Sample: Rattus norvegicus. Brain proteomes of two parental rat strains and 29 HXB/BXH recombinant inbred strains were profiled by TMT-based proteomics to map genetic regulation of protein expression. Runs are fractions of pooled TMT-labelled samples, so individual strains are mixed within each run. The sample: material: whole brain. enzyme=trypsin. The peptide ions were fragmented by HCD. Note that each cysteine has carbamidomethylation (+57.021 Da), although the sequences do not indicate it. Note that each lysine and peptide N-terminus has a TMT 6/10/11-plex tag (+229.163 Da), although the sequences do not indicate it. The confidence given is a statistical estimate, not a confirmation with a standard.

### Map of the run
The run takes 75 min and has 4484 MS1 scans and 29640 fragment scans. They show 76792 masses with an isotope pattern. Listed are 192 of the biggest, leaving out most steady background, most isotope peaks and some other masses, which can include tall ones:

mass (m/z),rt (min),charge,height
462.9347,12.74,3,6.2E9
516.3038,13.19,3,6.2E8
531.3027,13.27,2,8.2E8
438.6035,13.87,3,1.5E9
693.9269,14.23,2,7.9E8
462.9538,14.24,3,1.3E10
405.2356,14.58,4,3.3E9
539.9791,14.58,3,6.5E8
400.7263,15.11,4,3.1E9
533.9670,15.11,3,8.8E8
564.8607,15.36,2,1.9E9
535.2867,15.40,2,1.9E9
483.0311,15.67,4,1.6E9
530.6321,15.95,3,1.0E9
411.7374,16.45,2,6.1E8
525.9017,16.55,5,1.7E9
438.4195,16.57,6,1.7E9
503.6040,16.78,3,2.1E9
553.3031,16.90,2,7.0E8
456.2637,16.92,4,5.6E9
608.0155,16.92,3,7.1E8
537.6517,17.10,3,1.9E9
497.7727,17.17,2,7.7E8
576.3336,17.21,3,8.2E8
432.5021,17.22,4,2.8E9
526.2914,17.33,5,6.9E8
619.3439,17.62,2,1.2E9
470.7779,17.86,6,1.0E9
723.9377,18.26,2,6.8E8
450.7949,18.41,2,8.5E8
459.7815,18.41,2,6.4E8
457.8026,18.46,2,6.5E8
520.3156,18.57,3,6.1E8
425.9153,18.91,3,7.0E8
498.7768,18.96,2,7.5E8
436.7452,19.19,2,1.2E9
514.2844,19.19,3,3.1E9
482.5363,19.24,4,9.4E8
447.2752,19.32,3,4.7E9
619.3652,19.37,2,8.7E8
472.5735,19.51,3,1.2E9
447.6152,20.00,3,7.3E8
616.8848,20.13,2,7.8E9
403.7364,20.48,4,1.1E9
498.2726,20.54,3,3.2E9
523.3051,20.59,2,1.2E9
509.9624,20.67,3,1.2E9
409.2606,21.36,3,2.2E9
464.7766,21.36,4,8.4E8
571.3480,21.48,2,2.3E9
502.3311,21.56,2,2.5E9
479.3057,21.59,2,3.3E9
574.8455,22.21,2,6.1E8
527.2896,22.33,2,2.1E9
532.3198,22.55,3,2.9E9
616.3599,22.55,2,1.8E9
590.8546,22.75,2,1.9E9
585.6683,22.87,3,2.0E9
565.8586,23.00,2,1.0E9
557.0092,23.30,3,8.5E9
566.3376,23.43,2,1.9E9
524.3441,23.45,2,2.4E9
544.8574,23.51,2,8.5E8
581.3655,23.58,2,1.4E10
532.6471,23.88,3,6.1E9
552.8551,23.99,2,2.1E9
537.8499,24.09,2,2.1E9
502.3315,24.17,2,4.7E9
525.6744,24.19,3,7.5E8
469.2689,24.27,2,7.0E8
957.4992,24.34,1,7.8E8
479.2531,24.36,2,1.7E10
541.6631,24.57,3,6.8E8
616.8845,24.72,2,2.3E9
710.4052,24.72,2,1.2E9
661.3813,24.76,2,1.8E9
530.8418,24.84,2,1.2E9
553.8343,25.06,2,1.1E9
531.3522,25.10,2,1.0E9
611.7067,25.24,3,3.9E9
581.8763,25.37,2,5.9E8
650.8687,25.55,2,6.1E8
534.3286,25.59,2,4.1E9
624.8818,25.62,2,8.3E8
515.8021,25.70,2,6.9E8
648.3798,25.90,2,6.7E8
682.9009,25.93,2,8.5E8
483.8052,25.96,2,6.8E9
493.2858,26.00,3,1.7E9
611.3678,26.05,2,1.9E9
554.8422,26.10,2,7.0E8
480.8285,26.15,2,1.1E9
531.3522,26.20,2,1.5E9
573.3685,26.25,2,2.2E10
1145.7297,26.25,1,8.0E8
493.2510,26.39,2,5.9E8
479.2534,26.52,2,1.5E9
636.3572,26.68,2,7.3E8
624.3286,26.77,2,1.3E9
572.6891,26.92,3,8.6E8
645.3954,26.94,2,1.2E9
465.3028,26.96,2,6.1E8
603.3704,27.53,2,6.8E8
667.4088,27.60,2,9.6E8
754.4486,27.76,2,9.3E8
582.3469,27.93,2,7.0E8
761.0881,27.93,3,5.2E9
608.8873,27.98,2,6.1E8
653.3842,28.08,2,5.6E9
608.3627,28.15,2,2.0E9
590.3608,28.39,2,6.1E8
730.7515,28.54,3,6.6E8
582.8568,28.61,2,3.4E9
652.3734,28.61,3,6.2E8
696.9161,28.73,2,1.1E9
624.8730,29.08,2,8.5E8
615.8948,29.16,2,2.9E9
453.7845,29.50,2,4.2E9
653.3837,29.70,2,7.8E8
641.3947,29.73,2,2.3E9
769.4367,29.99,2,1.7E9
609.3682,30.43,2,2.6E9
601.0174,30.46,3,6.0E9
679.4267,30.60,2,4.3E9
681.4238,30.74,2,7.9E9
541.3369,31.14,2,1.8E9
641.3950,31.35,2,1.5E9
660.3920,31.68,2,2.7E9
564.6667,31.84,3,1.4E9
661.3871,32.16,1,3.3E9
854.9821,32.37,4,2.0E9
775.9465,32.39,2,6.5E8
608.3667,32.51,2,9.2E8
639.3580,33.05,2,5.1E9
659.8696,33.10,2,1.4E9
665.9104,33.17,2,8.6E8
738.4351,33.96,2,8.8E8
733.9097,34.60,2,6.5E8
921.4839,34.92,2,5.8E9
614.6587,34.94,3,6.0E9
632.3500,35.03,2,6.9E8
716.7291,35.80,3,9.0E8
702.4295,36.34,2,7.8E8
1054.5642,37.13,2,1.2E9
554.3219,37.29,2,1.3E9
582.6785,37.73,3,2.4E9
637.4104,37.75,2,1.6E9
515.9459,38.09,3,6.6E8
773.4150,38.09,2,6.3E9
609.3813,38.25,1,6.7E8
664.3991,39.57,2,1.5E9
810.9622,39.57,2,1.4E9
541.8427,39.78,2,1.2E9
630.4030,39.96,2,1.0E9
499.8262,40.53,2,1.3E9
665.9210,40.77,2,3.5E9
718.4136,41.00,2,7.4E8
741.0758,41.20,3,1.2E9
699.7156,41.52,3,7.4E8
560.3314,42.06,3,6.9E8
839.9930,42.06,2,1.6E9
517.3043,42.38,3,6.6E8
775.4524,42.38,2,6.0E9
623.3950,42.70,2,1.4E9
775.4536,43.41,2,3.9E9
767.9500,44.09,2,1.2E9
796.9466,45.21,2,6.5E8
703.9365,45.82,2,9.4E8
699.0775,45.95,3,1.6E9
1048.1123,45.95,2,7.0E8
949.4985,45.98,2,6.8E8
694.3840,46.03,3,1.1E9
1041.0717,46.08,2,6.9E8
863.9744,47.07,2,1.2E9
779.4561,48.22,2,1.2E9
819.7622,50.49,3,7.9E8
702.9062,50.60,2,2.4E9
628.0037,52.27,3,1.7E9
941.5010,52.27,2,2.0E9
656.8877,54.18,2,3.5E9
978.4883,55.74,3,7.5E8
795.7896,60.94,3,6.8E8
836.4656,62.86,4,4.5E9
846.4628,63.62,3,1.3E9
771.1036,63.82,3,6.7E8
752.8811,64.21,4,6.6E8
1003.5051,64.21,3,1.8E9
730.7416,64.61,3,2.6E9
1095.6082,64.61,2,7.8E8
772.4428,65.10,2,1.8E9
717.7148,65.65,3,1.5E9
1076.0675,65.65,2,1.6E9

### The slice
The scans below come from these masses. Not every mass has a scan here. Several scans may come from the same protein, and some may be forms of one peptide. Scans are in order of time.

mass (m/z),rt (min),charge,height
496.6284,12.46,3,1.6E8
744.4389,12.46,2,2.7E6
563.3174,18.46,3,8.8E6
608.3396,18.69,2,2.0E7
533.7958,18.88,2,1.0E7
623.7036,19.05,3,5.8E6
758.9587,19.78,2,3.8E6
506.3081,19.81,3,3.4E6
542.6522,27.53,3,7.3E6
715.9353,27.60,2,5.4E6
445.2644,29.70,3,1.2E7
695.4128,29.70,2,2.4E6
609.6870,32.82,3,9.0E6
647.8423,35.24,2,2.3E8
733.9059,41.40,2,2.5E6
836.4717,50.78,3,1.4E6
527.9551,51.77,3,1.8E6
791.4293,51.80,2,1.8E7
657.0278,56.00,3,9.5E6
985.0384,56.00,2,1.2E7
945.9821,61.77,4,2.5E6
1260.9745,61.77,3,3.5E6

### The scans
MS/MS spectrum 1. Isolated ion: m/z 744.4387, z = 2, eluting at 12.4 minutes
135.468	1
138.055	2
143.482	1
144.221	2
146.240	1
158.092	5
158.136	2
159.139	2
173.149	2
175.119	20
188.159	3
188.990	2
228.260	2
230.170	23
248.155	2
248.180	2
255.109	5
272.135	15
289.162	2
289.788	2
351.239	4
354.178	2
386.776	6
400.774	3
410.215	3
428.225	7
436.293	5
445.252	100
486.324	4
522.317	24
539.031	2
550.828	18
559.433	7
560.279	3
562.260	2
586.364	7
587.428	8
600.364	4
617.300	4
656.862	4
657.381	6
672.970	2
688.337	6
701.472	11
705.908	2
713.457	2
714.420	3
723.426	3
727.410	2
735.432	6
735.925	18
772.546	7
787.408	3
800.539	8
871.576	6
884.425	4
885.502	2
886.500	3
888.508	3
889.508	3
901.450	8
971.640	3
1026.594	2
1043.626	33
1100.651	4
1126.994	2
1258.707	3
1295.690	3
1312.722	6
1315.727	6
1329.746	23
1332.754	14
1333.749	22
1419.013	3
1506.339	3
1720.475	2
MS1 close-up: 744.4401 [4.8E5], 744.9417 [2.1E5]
Best match: KNVAGDGVNR, 99%
From: Rabphilin-3A (Rph3a, P47709)
Identified fragments:
y1-17 158.092
y1 175.119
cleaved tag 230.170
y2-17 272.135
y2 289.162
y4-17 428.225
y4 445.252
b6^2 522.317
b7^2 550.828
a1 559.433
y5 560.279
b1 587.428
b8^2 600.364
y6 617.300
b9^2 657.381
y7 688.337
b2 701.472
prec-18^2 735.432
prec-17^2 735.925
a3 772.546
y8 787.408
b3 800.539
b4 871.576
y9-17 884.425
y9 901.450
b6-17 1026.594
b6 1043.626
b7 1100.651

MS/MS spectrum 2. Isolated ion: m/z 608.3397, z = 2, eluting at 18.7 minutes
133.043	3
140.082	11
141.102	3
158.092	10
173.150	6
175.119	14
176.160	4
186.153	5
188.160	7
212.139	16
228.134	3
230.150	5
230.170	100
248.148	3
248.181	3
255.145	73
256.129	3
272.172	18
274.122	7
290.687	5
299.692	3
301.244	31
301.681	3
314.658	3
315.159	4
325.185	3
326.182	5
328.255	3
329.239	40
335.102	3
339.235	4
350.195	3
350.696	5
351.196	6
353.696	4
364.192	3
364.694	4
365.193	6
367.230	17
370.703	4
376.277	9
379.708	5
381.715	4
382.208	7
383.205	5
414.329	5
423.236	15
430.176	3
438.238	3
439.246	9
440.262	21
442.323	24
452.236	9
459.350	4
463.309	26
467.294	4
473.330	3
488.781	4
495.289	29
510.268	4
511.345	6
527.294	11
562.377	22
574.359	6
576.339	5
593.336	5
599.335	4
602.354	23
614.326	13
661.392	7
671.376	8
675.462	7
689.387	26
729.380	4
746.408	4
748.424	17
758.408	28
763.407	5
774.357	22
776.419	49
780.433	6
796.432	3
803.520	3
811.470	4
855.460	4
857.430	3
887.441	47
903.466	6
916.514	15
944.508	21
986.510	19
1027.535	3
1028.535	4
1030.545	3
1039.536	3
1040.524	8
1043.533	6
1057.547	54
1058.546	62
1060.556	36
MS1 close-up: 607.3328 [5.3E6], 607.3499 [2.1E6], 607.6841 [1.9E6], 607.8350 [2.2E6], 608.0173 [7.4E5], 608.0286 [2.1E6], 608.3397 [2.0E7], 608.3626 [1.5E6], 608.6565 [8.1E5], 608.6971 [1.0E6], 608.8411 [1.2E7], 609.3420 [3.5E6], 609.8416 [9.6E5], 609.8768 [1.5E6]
Best match: VLCSSPAPR, 99%
From: Palmitoyltransferase ZDHHC5 (Zdhhc5, Q2THW7)
Identified fragments:
imm. C(cam) 133.043
y1-17 158.092
y1 175.119
cleaved tag 230.170
y2-17 255.145
int SPA 256.129
y2 272.172
int LC 274.122
a1 301.244
y3-17 326.182
b1 329.239
int CSS 335.102
a2 414.329
y4-17 423.236
y4 440.262
b2 442.323
y5-17 510.268
y5 527.294
a3 574.359
prec-18^2 599.335
b3 602.354
y6 614.326
a4 661.392
b4-18 671.376
b4 689.387
a5 748.424
b5-18 758.408
y7 774.357
b5 776.419
b6-18 855.460
y8 887.441
a7 916.514
b7 944.508

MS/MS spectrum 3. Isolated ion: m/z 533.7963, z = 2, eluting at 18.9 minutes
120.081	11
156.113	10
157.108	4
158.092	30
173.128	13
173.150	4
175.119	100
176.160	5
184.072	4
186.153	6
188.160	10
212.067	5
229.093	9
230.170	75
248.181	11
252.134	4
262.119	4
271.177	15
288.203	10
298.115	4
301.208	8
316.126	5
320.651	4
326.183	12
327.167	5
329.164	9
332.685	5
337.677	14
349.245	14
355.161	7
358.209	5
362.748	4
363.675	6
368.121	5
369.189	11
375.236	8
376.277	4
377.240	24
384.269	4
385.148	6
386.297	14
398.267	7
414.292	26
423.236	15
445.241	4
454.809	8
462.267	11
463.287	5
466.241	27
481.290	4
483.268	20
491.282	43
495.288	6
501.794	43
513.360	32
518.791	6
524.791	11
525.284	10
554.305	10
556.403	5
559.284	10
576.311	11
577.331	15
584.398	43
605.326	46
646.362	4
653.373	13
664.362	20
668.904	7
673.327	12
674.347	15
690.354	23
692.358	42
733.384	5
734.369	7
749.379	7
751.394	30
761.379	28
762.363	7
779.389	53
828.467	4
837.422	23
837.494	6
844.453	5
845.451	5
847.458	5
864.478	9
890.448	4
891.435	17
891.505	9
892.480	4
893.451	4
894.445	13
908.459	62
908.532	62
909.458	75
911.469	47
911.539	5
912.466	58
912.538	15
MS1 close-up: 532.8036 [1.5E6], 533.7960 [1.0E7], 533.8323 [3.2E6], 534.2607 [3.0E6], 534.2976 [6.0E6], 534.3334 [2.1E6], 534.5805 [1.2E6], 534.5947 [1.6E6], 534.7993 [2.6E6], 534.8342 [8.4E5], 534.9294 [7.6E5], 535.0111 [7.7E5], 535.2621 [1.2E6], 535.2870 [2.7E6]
Best match: FNNSSLR, 99%
From: Protein Hook homolog 3 (Hook3, A0A8I5ZWS4)
Identified fragments:
imm. F 120.081
y1-18 157.108
y1-17 158.092
y1 175.119
cleaved tag 230.170
y2-17 271.177
y2 288.203
int NNS-18 298.115
int NNS 316.126
a1 349.245
y3-17 358.209
y3 375.236
b1 377.240
y4-17 445.241
y4 462.267
a2 463.287
b2 491.282
prec-18^2 524.791
prec-17^2 525.284
y5-17 559.284
y5 576.311
a3 577.331
b3 605.326
a4 664.362
y6-17 673.327
b4-18 674.347
y6 690.354
b4 692.358
a5 751.394
b5-18 761.379
b5-17 762.363
b5 779.389
a6 864.478
b6 892.480

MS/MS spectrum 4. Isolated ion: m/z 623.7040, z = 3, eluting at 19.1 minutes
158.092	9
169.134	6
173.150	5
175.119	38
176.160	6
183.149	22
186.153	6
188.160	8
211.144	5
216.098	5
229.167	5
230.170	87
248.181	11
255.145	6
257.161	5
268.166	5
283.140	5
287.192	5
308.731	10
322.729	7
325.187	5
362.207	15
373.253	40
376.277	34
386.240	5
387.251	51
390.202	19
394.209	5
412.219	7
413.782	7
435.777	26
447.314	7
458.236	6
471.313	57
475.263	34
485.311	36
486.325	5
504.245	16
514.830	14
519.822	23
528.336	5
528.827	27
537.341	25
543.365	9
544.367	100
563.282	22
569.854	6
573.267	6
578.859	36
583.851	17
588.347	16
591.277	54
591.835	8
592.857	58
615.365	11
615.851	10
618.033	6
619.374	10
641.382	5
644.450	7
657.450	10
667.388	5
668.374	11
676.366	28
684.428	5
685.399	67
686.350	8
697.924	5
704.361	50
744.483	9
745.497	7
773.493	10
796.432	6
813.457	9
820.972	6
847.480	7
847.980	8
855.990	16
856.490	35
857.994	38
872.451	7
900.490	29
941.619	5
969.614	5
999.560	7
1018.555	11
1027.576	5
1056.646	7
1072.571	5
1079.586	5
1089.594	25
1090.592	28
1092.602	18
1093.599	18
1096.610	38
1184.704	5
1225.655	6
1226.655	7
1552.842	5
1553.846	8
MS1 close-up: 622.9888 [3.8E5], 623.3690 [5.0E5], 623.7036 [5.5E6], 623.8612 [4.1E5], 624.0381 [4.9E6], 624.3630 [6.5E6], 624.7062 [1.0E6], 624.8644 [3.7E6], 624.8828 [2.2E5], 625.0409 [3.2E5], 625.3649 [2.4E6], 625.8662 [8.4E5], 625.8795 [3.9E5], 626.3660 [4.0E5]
Best match: GKEPVSQPIGGSVR, 99%
From: non-specific serine/threonine protein kinase (Mast4, A0ABK0M1X8)
Identified fragments:
y1-17 158.092
y1 175.119
cleaved tag 230.170
y2-17 257.161
int PIG 268.166
b1 287.192
b2^2 322.729
int PIGG 325.187
b3^2 387.251
int PVSQ 412.219
b4^2 435.777
y5-17 458.236
y5 475.263
b5^2 485.311
b6-18^2 519.822
b6^2 528.827
b7-18^2 583.851
y6 588.347
b7^2 592.857
prec-17^3 618.033
b8^2 641.382
b2 644.450
y7-18 667.388
y7-17 668.374
y7 685.399
b9^2 697.924
a3 745.497
b3 773.493
y8-17 796.432
y8 813.457
y9 900.490
a5 941.619
b5 969.614
y10 999.560
b6 1056.646
y11-17 1079.586
y11 1096.610
b7 1184.704
y12 1225.655
y12 13C 1226.655
Likely interfering peptide: CNSLPAK, charge 2, m/z 624.36; its peaks: y1 376.277, y2 447.314, b2 504.245, y3 544.367, b3 591.277, y4 657.450, b4 704.361, y5 744.483, b6 872.451

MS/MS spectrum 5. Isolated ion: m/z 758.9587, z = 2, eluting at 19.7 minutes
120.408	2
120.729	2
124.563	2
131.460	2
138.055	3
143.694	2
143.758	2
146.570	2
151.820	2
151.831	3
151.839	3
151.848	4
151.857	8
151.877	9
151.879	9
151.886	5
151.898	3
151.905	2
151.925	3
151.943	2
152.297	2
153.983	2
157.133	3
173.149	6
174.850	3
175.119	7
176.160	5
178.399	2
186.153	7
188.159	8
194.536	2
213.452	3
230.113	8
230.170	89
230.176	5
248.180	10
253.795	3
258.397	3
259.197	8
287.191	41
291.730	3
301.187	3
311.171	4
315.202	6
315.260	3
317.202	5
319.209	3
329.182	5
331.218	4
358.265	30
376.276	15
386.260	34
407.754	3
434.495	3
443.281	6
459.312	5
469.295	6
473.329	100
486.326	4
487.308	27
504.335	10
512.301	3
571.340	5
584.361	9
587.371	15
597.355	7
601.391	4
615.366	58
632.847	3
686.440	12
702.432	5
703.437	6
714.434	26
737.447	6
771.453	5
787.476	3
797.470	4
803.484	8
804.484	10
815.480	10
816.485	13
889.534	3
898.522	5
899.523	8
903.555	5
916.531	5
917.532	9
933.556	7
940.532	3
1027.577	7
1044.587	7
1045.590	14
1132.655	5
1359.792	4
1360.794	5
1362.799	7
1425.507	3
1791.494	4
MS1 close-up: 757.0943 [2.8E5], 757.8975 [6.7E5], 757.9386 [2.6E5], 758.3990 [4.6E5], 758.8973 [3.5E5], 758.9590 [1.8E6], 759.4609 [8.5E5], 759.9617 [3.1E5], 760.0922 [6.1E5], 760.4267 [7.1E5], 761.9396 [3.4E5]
Best match: GVTQVTTQPK, 99%
From: mRNA-capping enzyme (Rngtt, A6IIL7)
Identified fragments:
int TQ 230.113
cleaved tag 230.170
a1 259.197
b1 287.191
int VTQ-18 311.171
int VTQ 329.182
a2 358.265
y1 376.276
b2 386.260
a3 459.312
b3-18 469.295
y2 473.329
b3 487.308
y3-17 584.361
a4 587.371
b4-18 597.355
y3 601.391
b4 615.366
a5 686.440
y4 702.432
b5 714.434
b6-18 797.470
y5 803.484
b6 815.480
b7-18 898.522
b7 916.531
b8 1044.587

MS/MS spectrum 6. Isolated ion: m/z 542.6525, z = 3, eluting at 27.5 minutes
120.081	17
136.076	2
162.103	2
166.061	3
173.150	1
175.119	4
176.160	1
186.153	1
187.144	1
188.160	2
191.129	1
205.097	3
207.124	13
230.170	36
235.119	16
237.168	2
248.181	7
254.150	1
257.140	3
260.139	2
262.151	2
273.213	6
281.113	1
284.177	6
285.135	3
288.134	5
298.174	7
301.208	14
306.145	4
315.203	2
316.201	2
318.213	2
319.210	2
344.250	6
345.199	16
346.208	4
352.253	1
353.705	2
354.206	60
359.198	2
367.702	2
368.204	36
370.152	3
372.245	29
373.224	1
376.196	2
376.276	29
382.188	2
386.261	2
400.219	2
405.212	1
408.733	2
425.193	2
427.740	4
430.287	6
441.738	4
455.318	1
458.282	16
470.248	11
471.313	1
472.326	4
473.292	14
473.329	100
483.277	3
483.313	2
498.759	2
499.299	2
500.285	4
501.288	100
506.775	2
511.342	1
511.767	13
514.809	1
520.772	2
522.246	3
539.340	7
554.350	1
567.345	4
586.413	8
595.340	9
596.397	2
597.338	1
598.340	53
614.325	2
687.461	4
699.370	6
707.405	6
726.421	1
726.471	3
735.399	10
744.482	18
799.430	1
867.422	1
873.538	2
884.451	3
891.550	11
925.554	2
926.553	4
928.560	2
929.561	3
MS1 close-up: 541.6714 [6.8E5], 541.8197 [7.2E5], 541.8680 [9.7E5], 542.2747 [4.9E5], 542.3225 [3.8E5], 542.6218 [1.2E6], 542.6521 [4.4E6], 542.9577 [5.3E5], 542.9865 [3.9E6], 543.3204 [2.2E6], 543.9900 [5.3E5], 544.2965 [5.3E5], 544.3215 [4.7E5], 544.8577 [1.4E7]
Best match: AAEPHFGTLPK, 99%
From: Kinase suppressor of ras 1 (Ksr1, A0A8I6AAT0)
Identified fragments:
imm. F 120.081
int FG 205.097
int PH-28 207.124
cleaved tag 230.170
int PH 235.119
y2^2 237.168
int HF-28 257.140
a1 273.213
int HF 285.135
int FGT-18 288.134
b1 301.208
int FGT 306.145
a2 344.250
b5-18^2 359.198
b5^2 368.204
b2 372.245
y1 376.276
int PHF 382.188
b6^2 441.738
y2-18 455.318
b7^2 470.248
a3 473.292
y2 473.329
b3-18 483.277
b3 501.288
b8-18^2 511.767
y7^2 514.809
b8^2 520.772
y3 586.413
b4 598.340
y4 687.461
a5 707.405
y5-18 726.471
b5 735.399
y5 744.482
y6-18 873.538
y6 891.550

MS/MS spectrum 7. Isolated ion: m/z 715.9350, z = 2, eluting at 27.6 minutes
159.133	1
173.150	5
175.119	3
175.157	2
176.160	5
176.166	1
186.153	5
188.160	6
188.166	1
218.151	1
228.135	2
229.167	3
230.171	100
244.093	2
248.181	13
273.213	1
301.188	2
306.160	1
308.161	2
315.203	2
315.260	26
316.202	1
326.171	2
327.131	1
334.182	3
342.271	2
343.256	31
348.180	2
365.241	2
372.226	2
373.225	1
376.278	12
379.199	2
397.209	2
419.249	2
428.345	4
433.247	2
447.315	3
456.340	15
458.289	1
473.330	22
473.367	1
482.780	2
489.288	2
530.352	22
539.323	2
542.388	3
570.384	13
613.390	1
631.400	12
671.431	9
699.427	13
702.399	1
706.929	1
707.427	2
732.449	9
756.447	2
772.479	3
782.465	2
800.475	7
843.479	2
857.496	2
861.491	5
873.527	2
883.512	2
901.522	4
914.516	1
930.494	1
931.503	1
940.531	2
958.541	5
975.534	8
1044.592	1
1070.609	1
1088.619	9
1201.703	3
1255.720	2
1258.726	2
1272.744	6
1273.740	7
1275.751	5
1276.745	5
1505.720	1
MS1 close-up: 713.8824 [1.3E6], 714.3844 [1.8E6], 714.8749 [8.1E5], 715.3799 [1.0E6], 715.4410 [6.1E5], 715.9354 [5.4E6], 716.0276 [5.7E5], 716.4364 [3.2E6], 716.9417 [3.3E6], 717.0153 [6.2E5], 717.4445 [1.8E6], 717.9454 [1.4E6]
Best match: ILNETTGPK, 99%
From: Receptor tyrosine-protein kinase erbB-4 (Erbb4, Q62956)
Identified fragments:
int LN 228.135
cleaved tag 230.171
int NE 244.093
a1 315.260
y4^2 316.202
b1 343.256
y1 376.278
a2 428.345
b2 456.340
y2 473.330
y3 530.352
a3 542.388
b3 570.384
y4-18 613.390
y4 631.400
a4 671.431
b4 699.427
prec-18^2 706.929
prec-17^2 707.427
y5 732.449
a5 772.479
b5-18 782.465
b5 800.475
y6-18 843.479
y6 861.491
a6 873.527
b6-18 883.512
b6 901.522
b7-18 940.531
b7 958.541
y7 975.534
y8-18 1070.609
y8 1088.619

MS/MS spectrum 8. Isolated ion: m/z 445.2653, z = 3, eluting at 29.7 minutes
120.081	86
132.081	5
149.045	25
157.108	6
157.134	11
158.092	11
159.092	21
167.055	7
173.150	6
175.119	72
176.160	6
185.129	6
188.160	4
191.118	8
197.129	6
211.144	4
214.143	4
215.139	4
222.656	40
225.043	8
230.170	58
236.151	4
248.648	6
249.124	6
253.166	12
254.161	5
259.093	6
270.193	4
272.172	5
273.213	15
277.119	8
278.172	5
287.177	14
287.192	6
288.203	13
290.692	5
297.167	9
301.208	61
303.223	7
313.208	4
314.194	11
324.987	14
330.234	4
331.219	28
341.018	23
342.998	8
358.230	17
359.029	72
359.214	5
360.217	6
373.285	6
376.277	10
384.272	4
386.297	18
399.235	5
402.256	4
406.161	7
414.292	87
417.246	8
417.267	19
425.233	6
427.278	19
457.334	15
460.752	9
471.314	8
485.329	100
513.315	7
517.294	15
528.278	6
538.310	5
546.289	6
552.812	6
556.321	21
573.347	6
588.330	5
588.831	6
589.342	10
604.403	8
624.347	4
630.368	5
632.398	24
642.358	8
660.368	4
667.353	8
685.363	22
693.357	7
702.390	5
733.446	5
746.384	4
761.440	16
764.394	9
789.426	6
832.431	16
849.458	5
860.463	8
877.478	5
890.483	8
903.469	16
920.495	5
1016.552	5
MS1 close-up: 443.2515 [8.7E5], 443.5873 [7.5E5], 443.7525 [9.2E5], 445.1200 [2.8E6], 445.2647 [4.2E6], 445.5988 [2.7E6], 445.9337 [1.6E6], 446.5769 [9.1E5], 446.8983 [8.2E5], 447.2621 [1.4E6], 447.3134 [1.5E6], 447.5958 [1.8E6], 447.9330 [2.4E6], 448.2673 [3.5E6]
Best match: ALAFEELRR, 99%
From: Eukaryotic translation initiation factor 4 gamma 1 (Eif4g1, D3ZU13)
Identified fragments:
imm. F 120.081
y1-18 157.108
int LA-28 157.134
y1-17 158.092
y1 175.119
int LA 185.129
y3-17^2 214.143
y3^2 222.656
cleaved tag 230.170
int FE-28 249.124
int EE 259.093
int LR 270.193
a1 273.213
int FE 277.119
y4-18^2 278.172
y4^2 287.177
b1 301.208
y2-18 313.208
y2-17 314.194
y2 331.219
a2 386.297
int ELR 399.235
int FEE 406.161
b2 414.292
y6^2 425.233
y3-17 427.278
a3 457.334
y7^2 460.752
b3 485.329
y8^2 517.294
int EELR 528.278
y4-17 556.321
y4 573.347
a4 604.403
b4 632.398
y5-17 685.363
y5 702.390
a5 733.446
b5 761.440
y6-17 832.431
y6 849.458
b6 890.483
y7-17 903.469
y7 920.495
y8-17 1016.552

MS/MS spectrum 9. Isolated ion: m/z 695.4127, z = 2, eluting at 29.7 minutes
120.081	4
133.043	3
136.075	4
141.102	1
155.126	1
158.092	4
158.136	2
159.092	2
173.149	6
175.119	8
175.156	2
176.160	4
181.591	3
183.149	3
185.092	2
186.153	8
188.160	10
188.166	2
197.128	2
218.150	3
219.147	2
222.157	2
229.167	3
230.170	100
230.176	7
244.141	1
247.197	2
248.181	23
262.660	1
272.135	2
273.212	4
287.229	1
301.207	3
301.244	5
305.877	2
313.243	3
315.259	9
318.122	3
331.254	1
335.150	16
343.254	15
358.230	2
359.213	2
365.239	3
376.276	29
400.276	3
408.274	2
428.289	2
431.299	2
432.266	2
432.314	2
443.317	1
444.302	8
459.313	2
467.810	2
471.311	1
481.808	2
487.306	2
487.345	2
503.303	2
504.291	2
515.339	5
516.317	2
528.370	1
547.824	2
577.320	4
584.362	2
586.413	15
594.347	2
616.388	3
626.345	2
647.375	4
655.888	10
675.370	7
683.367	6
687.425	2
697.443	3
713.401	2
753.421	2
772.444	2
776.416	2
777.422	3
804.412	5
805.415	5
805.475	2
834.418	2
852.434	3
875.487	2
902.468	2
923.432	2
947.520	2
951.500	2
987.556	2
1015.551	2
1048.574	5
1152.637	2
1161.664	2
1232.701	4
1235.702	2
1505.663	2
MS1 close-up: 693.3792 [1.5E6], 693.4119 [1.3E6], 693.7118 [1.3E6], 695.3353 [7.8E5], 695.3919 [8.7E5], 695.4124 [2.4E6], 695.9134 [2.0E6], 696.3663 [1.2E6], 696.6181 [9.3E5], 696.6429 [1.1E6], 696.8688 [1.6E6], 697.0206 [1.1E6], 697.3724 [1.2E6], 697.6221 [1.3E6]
Best match: LTACEPLK, 95%
From: AT hook, DNA binding motif, containing 1 (Ahdc1, D4A5R3)
Identified fragments:
imm. C(cam) 133.043
cleaved tag 230.170
a1 315.259
b1 343.254
y4^2 358.230
y1 376.276
b2 444.302
a3 487.345
b3 515.339
y3 586.413
a4 647.375
b4 675.370
y4-18 697.443
a5 776.416
b5 804.412
y5 875.487

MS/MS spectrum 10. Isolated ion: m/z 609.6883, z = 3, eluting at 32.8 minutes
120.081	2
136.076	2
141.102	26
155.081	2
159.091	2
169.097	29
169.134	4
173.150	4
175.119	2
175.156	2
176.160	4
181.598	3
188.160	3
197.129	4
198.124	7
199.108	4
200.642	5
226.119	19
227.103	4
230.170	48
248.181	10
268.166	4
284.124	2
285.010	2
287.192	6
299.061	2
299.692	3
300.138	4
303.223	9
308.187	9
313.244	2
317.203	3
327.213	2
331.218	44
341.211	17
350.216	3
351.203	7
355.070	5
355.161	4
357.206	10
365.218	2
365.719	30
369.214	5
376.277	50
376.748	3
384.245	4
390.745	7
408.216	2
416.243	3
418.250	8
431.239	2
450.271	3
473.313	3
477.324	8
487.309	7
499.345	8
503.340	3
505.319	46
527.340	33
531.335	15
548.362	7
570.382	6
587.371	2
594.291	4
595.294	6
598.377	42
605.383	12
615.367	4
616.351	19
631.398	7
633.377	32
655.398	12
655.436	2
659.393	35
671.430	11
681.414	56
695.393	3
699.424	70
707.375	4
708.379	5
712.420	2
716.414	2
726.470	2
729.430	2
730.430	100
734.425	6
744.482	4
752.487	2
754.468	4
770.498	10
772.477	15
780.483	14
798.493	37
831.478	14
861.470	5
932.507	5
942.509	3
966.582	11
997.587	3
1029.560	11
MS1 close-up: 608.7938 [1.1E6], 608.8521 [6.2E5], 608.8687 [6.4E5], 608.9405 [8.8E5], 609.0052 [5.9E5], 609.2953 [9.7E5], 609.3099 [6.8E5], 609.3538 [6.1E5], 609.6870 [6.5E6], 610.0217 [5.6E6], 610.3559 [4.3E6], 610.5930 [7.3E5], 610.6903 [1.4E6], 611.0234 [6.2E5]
Best match: TPVATVPAMPQEK, 99%
From: Ribosome-binding protein 1 (Rrbp1, F1M853)
Identified fragments:
int PA-28 141.102
int PA 169.097
int PV-28 169.134
int PV 197.129
int PQ-28 198.124
int PQ 226.119
cleaved tag 230.170
int PVA 268.166
int PAM 300.138
a1 303.223
y3-18^2 308.187
b1 331.218
int PQE 355.161
y4-17^2 357.206
y4^2 365.719
int PVAT 369.214
y1 376.277
y5^2 431.239
y2-18 487.309
a3 499.345
y2 505.319
b3 527.340
a4 570.382
b4 598.377
y3-18 615.367
y3-17 616.351
y3 633.377
a5 671.430
b5-18 681.414
b5 699.424
y4-18 712.420
y4 730.430
a6 770.498
b6-18 780.483
b6 798.493
y5 861.470
y6 932.507
b8 966.582
y7 1029.560

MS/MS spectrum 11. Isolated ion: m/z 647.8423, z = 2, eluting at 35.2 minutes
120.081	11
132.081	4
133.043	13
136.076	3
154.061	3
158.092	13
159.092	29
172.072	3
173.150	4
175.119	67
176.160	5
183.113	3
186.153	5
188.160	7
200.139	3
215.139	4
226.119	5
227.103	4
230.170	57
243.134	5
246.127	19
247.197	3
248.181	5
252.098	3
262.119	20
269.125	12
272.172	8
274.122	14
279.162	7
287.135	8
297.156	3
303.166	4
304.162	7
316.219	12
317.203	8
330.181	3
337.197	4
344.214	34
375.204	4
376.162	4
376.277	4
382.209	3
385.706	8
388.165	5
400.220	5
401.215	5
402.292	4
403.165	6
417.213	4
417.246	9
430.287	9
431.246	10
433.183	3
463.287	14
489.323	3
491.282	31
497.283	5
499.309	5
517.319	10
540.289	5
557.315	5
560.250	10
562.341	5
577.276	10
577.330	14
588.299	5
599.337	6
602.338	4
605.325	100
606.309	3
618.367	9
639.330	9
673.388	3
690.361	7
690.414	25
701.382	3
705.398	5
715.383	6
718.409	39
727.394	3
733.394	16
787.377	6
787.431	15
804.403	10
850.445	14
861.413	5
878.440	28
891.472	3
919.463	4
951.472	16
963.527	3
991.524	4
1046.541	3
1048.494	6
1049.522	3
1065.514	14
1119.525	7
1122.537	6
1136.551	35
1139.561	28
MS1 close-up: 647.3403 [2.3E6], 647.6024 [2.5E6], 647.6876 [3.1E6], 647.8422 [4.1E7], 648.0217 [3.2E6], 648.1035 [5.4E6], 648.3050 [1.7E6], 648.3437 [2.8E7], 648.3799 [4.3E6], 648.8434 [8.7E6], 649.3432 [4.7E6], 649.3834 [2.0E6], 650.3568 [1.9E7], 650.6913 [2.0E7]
Best match: NFNICLER, 99%
From: Rabphilin-3A (Rph3a, P47709)
Identified fragments:
imm. F 120.081
imm. C(cam) 133.043
y1-17 158.092
y1 175.119
int LE-28 215.139
cleaved tag 230.170
int LE 243.134
int IC-28 246.127
int FN 262.119
int IC 274.122
y2-17 287.135
y2 304.162
a1 316.219
b1 344.214
int FNI 375.204
int NIC 388.165
y3-17 400.220
int CLE 403.165
y3 417.246
a2 463.287
b2 491.282
y4-17 560.250
y4 577.276
a3 577.330
b3-17 588.299
b3 605.325
prec-17^2 639.330
y5 690.361
a4 690.414
b4-17 701.382
b4 718.409
y6-17 787.377
y6 804.403
a5 850.445
b5-17 861.413
b5 878.440
y7 951.472
a6 963.527
b6 991.524

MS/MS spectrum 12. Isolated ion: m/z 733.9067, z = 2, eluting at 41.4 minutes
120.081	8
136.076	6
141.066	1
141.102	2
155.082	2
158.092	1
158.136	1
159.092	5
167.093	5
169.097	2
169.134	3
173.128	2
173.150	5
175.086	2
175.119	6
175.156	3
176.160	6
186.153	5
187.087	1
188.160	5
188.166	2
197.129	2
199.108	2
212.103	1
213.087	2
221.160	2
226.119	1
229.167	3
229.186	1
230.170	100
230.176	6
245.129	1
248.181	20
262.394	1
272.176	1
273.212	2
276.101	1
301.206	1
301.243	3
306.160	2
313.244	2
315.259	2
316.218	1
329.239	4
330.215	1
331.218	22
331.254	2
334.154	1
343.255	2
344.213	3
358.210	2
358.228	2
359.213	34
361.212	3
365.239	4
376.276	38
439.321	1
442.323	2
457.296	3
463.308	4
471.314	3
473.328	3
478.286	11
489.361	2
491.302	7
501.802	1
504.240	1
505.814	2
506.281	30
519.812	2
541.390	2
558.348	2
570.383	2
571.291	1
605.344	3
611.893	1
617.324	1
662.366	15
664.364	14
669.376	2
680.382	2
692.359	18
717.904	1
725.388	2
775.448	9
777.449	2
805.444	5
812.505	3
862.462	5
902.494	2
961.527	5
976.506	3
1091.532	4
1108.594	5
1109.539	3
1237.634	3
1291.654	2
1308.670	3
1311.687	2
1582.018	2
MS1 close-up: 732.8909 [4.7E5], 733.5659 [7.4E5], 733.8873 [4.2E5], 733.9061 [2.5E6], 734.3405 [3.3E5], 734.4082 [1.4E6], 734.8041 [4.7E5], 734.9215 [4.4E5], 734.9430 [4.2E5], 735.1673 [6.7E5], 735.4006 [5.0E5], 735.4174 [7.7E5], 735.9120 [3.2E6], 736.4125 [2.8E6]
Best match: EFWLGNDK, 99%
From: Fibrinogen-like 2 (Fgl2, A6K5C1)
Identified fragments:
imm. F 120.081
imm. W 159.092
cleaved tag 230.170
int FW-28 306.160
a1 331.218
int FW 334.154
b1 359.213
y1 376.276
a2 478.286
y2 491.302
b2 506.281
y3 605.344
y4 662.366
a3 664.364
b3 692.359
prec-17^2 725.388
y5 775.448
a4 777.449
b4 805.444
b5 862.462
y6 961.527
b6 976.506
b7 1091.532
y7 1108.594

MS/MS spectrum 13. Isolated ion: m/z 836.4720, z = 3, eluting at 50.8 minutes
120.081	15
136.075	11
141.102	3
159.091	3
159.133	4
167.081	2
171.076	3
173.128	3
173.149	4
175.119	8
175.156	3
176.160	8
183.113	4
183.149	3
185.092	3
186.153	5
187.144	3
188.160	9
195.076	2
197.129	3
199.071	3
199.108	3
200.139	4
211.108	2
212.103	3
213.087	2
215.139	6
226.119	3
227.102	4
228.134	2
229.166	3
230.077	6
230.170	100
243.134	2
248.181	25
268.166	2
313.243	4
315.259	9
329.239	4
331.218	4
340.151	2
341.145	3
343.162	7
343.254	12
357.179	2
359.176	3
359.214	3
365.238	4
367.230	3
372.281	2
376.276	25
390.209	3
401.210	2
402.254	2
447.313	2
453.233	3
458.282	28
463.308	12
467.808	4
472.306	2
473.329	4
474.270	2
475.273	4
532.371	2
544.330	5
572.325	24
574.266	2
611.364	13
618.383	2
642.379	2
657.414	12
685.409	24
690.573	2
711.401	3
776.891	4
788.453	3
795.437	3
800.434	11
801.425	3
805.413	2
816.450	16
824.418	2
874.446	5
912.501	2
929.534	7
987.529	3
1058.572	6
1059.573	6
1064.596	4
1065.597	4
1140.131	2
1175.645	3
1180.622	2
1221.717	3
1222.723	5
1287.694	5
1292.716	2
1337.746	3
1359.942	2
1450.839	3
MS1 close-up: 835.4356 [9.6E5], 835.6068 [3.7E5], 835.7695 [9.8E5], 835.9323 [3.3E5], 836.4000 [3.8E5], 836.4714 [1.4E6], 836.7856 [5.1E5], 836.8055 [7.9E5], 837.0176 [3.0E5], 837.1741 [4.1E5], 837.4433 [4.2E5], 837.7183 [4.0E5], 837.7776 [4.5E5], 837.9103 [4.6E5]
Best match: LDNLMLELDGTENKSK, 99%
From: Gamma-enolase (Eno2, P07323)
Identified fragments:
cleaved tag 230.170
a1 315.259
int DNL 343.162
b1 343.254
int NLM 359.176
y1 376.276
b2 458.282
y2 463.308
y4^2 467.808
a3 544.330
b3 572.325
y7^2 611.364
a4 657.414
b4 685.409
a5 788.453
b5 816.450
b6-17 912.501
b6 929.534
b7 1058.572
b7 13C 1059.573
y7 1221.717
y7 13C 1222.723

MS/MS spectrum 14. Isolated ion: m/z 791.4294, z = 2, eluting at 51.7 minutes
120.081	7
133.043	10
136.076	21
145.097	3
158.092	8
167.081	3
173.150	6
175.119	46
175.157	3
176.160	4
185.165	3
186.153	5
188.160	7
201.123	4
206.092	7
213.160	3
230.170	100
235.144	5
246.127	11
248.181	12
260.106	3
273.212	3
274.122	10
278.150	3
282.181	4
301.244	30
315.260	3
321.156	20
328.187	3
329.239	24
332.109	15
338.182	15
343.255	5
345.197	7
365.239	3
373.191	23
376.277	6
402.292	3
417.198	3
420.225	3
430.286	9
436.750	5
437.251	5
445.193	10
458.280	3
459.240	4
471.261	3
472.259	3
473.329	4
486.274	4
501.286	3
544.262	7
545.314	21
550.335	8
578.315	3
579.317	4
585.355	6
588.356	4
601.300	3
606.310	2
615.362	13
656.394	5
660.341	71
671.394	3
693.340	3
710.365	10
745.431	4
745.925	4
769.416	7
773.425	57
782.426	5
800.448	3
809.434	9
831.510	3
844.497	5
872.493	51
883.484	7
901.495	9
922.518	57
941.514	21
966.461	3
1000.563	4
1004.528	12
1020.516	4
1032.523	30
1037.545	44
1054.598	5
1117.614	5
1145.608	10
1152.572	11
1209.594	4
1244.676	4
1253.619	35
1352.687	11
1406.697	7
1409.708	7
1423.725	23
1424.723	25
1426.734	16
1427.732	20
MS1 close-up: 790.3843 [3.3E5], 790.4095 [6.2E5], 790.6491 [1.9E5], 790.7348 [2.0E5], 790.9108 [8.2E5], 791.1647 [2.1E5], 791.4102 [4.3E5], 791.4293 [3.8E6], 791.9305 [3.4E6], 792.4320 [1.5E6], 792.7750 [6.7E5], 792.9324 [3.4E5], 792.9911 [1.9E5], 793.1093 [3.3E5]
Best match: VTDDLVCLVYR, 99%
From: Signal recognition particle 9 kDa protein (Srp9, A6JGK9)
Identified fragments:
imm. C(cam) 133.043
imm. Y 136.076
y1-17 158.092
y1 175.119
int LV-28 185.165
int LV 213.160
cleaved tag 230.170
int CL-28 246.127
int VC 260.106
int CL 274.122
a1 301.244
y2-17 321.156
int DLV 328.187
b1 329.239
int TDD 332.109
y2 338.182
int LVC 373.191
a2 402.292
y3-17 420.225
b2 430.286
y3 437.251
int TDDL 445.193
int VCLV 472.259
int LVCL 486.274
b3 545.314
y4 550.335
b4 660.341
y5-17 693.340
y5 710.365
a5 745.431
b5 773.425
prec-18^2 782.426
y6 809.434
a6 844.497
b6 872.493
y7 922.518
a7 1004.528
y8-17 1020.516
b7 1032.523
y8 1037.545
a8 1117.614
b8 1145.608
y9 1152.572
b9 1244.676
y10 1253.619

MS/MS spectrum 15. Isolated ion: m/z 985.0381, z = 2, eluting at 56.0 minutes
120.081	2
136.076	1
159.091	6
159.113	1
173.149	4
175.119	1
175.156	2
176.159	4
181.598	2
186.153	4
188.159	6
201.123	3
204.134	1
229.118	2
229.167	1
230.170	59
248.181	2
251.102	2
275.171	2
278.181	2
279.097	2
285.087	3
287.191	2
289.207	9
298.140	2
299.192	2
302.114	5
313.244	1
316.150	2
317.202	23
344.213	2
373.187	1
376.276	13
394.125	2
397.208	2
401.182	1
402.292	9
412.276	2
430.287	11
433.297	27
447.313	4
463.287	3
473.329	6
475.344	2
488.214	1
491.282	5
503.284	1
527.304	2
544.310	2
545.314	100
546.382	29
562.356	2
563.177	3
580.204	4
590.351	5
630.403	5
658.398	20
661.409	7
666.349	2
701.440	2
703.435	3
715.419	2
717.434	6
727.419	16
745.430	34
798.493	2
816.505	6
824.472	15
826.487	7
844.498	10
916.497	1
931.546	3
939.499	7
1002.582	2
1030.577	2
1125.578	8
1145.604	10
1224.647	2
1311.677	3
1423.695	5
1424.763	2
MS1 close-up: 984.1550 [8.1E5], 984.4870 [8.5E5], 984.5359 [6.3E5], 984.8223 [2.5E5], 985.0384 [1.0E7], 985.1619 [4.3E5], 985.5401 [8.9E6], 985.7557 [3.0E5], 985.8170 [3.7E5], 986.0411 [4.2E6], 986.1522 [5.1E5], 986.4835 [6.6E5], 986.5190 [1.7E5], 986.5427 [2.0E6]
Best match: SLDISVWDYDIGK, 99%
From: Rabphilin-3A (Rph3a, P47709)
Identified fragments:
imm. Y 136.076
imm. W 159.091
int IS 201.123
int LD 229.118
cleaved tag 230.170
int DY-28 251.102
int DY 279.097
a1 289.207
int DIS-18 298.140
int WD 302.114
int DIS 316.150
b1 317.202
int SVW 373.187
y1 376.276
int DYD 394.125
int VWD 401.182
a2 402.292
b2-18 412.276
b2 430.287
y2 433.297
int SVWD 488.214
b3-18 527.304
b3 545.314
y3 546.382
int WDYD 580.204
a4 630.403
b4 658.398
y4 661.409
a5 717.434
b5-18 727.419
b5 745.430
a6 816.505
y5 824.472
b6-18 826.487
b6 844.498
y6 939.499
a7 1002.582
b7 1030.577
y7 1125.578
b8 1145.604
y8 1224.647
y9 1311.677
b10 1423.695
y10 1424.763

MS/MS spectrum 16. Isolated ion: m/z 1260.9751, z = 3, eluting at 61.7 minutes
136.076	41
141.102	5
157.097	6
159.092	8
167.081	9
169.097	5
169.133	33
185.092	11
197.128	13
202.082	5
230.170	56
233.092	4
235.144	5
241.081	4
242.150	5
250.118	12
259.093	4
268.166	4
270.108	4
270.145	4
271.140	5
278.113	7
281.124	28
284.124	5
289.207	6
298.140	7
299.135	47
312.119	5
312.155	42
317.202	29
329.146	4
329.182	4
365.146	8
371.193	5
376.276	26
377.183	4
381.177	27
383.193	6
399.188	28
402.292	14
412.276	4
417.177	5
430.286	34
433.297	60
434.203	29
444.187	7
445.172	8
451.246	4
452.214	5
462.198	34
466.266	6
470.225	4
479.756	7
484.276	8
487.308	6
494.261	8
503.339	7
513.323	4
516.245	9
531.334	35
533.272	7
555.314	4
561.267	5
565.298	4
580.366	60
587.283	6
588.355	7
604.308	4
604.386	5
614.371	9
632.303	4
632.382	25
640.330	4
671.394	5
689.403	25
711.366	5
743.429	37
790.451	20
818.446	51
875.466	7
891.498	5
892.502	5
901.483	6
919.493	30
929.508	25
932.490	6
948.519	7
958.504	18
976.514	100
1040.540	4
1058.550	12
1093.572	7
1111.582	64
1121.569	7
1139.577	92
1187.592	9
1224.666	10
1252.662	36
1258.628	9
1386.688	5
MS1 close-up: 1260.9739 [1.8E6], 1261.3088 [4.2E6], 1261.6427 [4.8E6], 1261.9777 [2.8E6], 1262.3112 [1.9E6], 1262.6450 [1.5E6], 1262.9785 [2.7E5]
Best match: SLTTGETGYIPSNYVAPVDSIQAEEWYFGK, 99%
From: Tyrosine-protein kinase Fyn (Fyn, Q62844)
Identified fragments:
imm. Y 136.076
int AP-28 141.102
int PS-28 157.097
imm. W 159.092
int PS-18 167.081
int AP 169.097
int PV-28 169.133
int PS 185.092
int PV 197.128
int SN 202.082
cleaved tag 230.170
int EE-18 241.081
int IQ 242.150
int NY-28 250.118
int EE 259.093
int VAP 268.166
int NY 278.113
int PSN-18 281.124
a1 289.207
int PSN 299.135
int PVD 312.155
b1 317.202
int QAE 329.146
int SIQ 329.182
int SNY 365.146
y1 376.276
int NYV 377.183
int APVD 383.193
int PVDS 399.188
a2 402.292
b2-18 412.276
b2 430.286
y2 433.297
int EEW 445.172
int PSNY 462.198
a3 503.339
b3-18 513.323
b3 531.334
int PSNYV 561.267
y3 580.366
a4 604.386
b4-18 614.371
int PSNYVA 632.303
b4 632.382
int PVDSIQ 640.330
b5-18 671.394
b5 689.403
y4 743.429
a6 790.451
b6 818.446
a7 891.498
a7 13C 892.502
b7-18 901.483
b7 919.493
y5 929.508
a8 948.519
b8-18 958.504
b8 976.514
y6-18 1040.540
y6 1058.550
a9 1111.582
b9-18 1121.569
b9 1139.577
y7 1187.592
a10 1224.666
b10 1252.662
y8 1258.628
y9 1386.688

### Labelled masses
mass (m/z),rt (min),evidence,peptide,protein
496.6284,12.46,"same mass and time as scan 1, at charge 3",KNVAGDGVNR,Rph3a
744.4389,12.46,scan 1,KNVAGDGVNR,Rph3a
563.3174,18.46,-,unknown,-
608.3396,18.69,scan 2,VLCSSPAPR,Zdhhc5
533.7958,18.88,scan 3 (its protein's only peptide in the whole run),FNNSSLR,Hook3 (rests on one peptide)
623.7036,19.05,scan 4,GKEPVSQPIGGSVR,Mast4
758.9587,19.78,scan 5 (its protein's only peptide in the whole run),GVTQVTTQPK,Rngtt (rests on one peptide)
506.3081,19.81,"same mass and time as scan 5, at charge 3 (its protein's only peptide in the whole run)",GVTQVTTQPK,Rngtt (rests on one peptide)
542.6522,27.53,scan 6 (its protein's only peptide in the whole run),AAEPHFGTLPK,Ksr1 (rests on one peptide)
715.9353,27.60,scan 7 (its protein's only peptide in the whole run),ILNETTGPK,Erbb4 (rests on one peptide)
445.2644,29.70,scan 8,ALAFEELRR,Eif4g1
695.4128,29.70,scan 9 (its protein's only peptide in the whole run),LTACEPLK,Ahdc1 (rests on one peptide)
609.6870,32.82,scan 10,TPVATVPAMPQEK,Rrbp1
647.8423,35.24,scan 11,NFNICLER,Rph3a
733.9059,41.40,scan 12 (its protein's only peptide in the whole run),EFWLGNDK,Fgl2 (rests on one peptide)
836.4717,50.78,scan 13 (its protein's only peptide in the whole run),LDNLMLELDGTENKSK,Eno2 (rests on one peptide)
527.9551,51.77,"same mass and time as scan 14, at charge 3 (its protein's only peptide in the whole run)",VTDDLVCLVYR,Srp9 (rests on one peptide)
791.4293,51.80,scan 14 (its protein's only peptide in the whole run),VTDDLVCLVYR,Srp9 (rests on one peptide)
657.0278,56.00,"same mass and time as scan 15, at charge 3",SLDISVWDYDIGK,Rph3a
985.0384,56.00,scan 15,SLDISVWDYDIGK,Rph3a
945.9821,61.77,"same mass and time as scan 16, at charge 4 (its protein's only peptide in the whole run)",SLTTGETGYIPSNYVAPVDSIQAEEWYFGK,Fyn (rests on one peptide)
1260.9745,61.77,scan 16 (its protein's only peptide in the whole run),SLTTGETGYIPSNYVAPVDSIQAEEWYFGK,Fyn (rests on one peptide)

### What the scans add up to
- Scans 1, 11 and 15: 3 peptides of Rabphilin-3A (Rph3a, P47709). These scans cover residues 84-93, 501-508 and 624-636 of its 684 residues.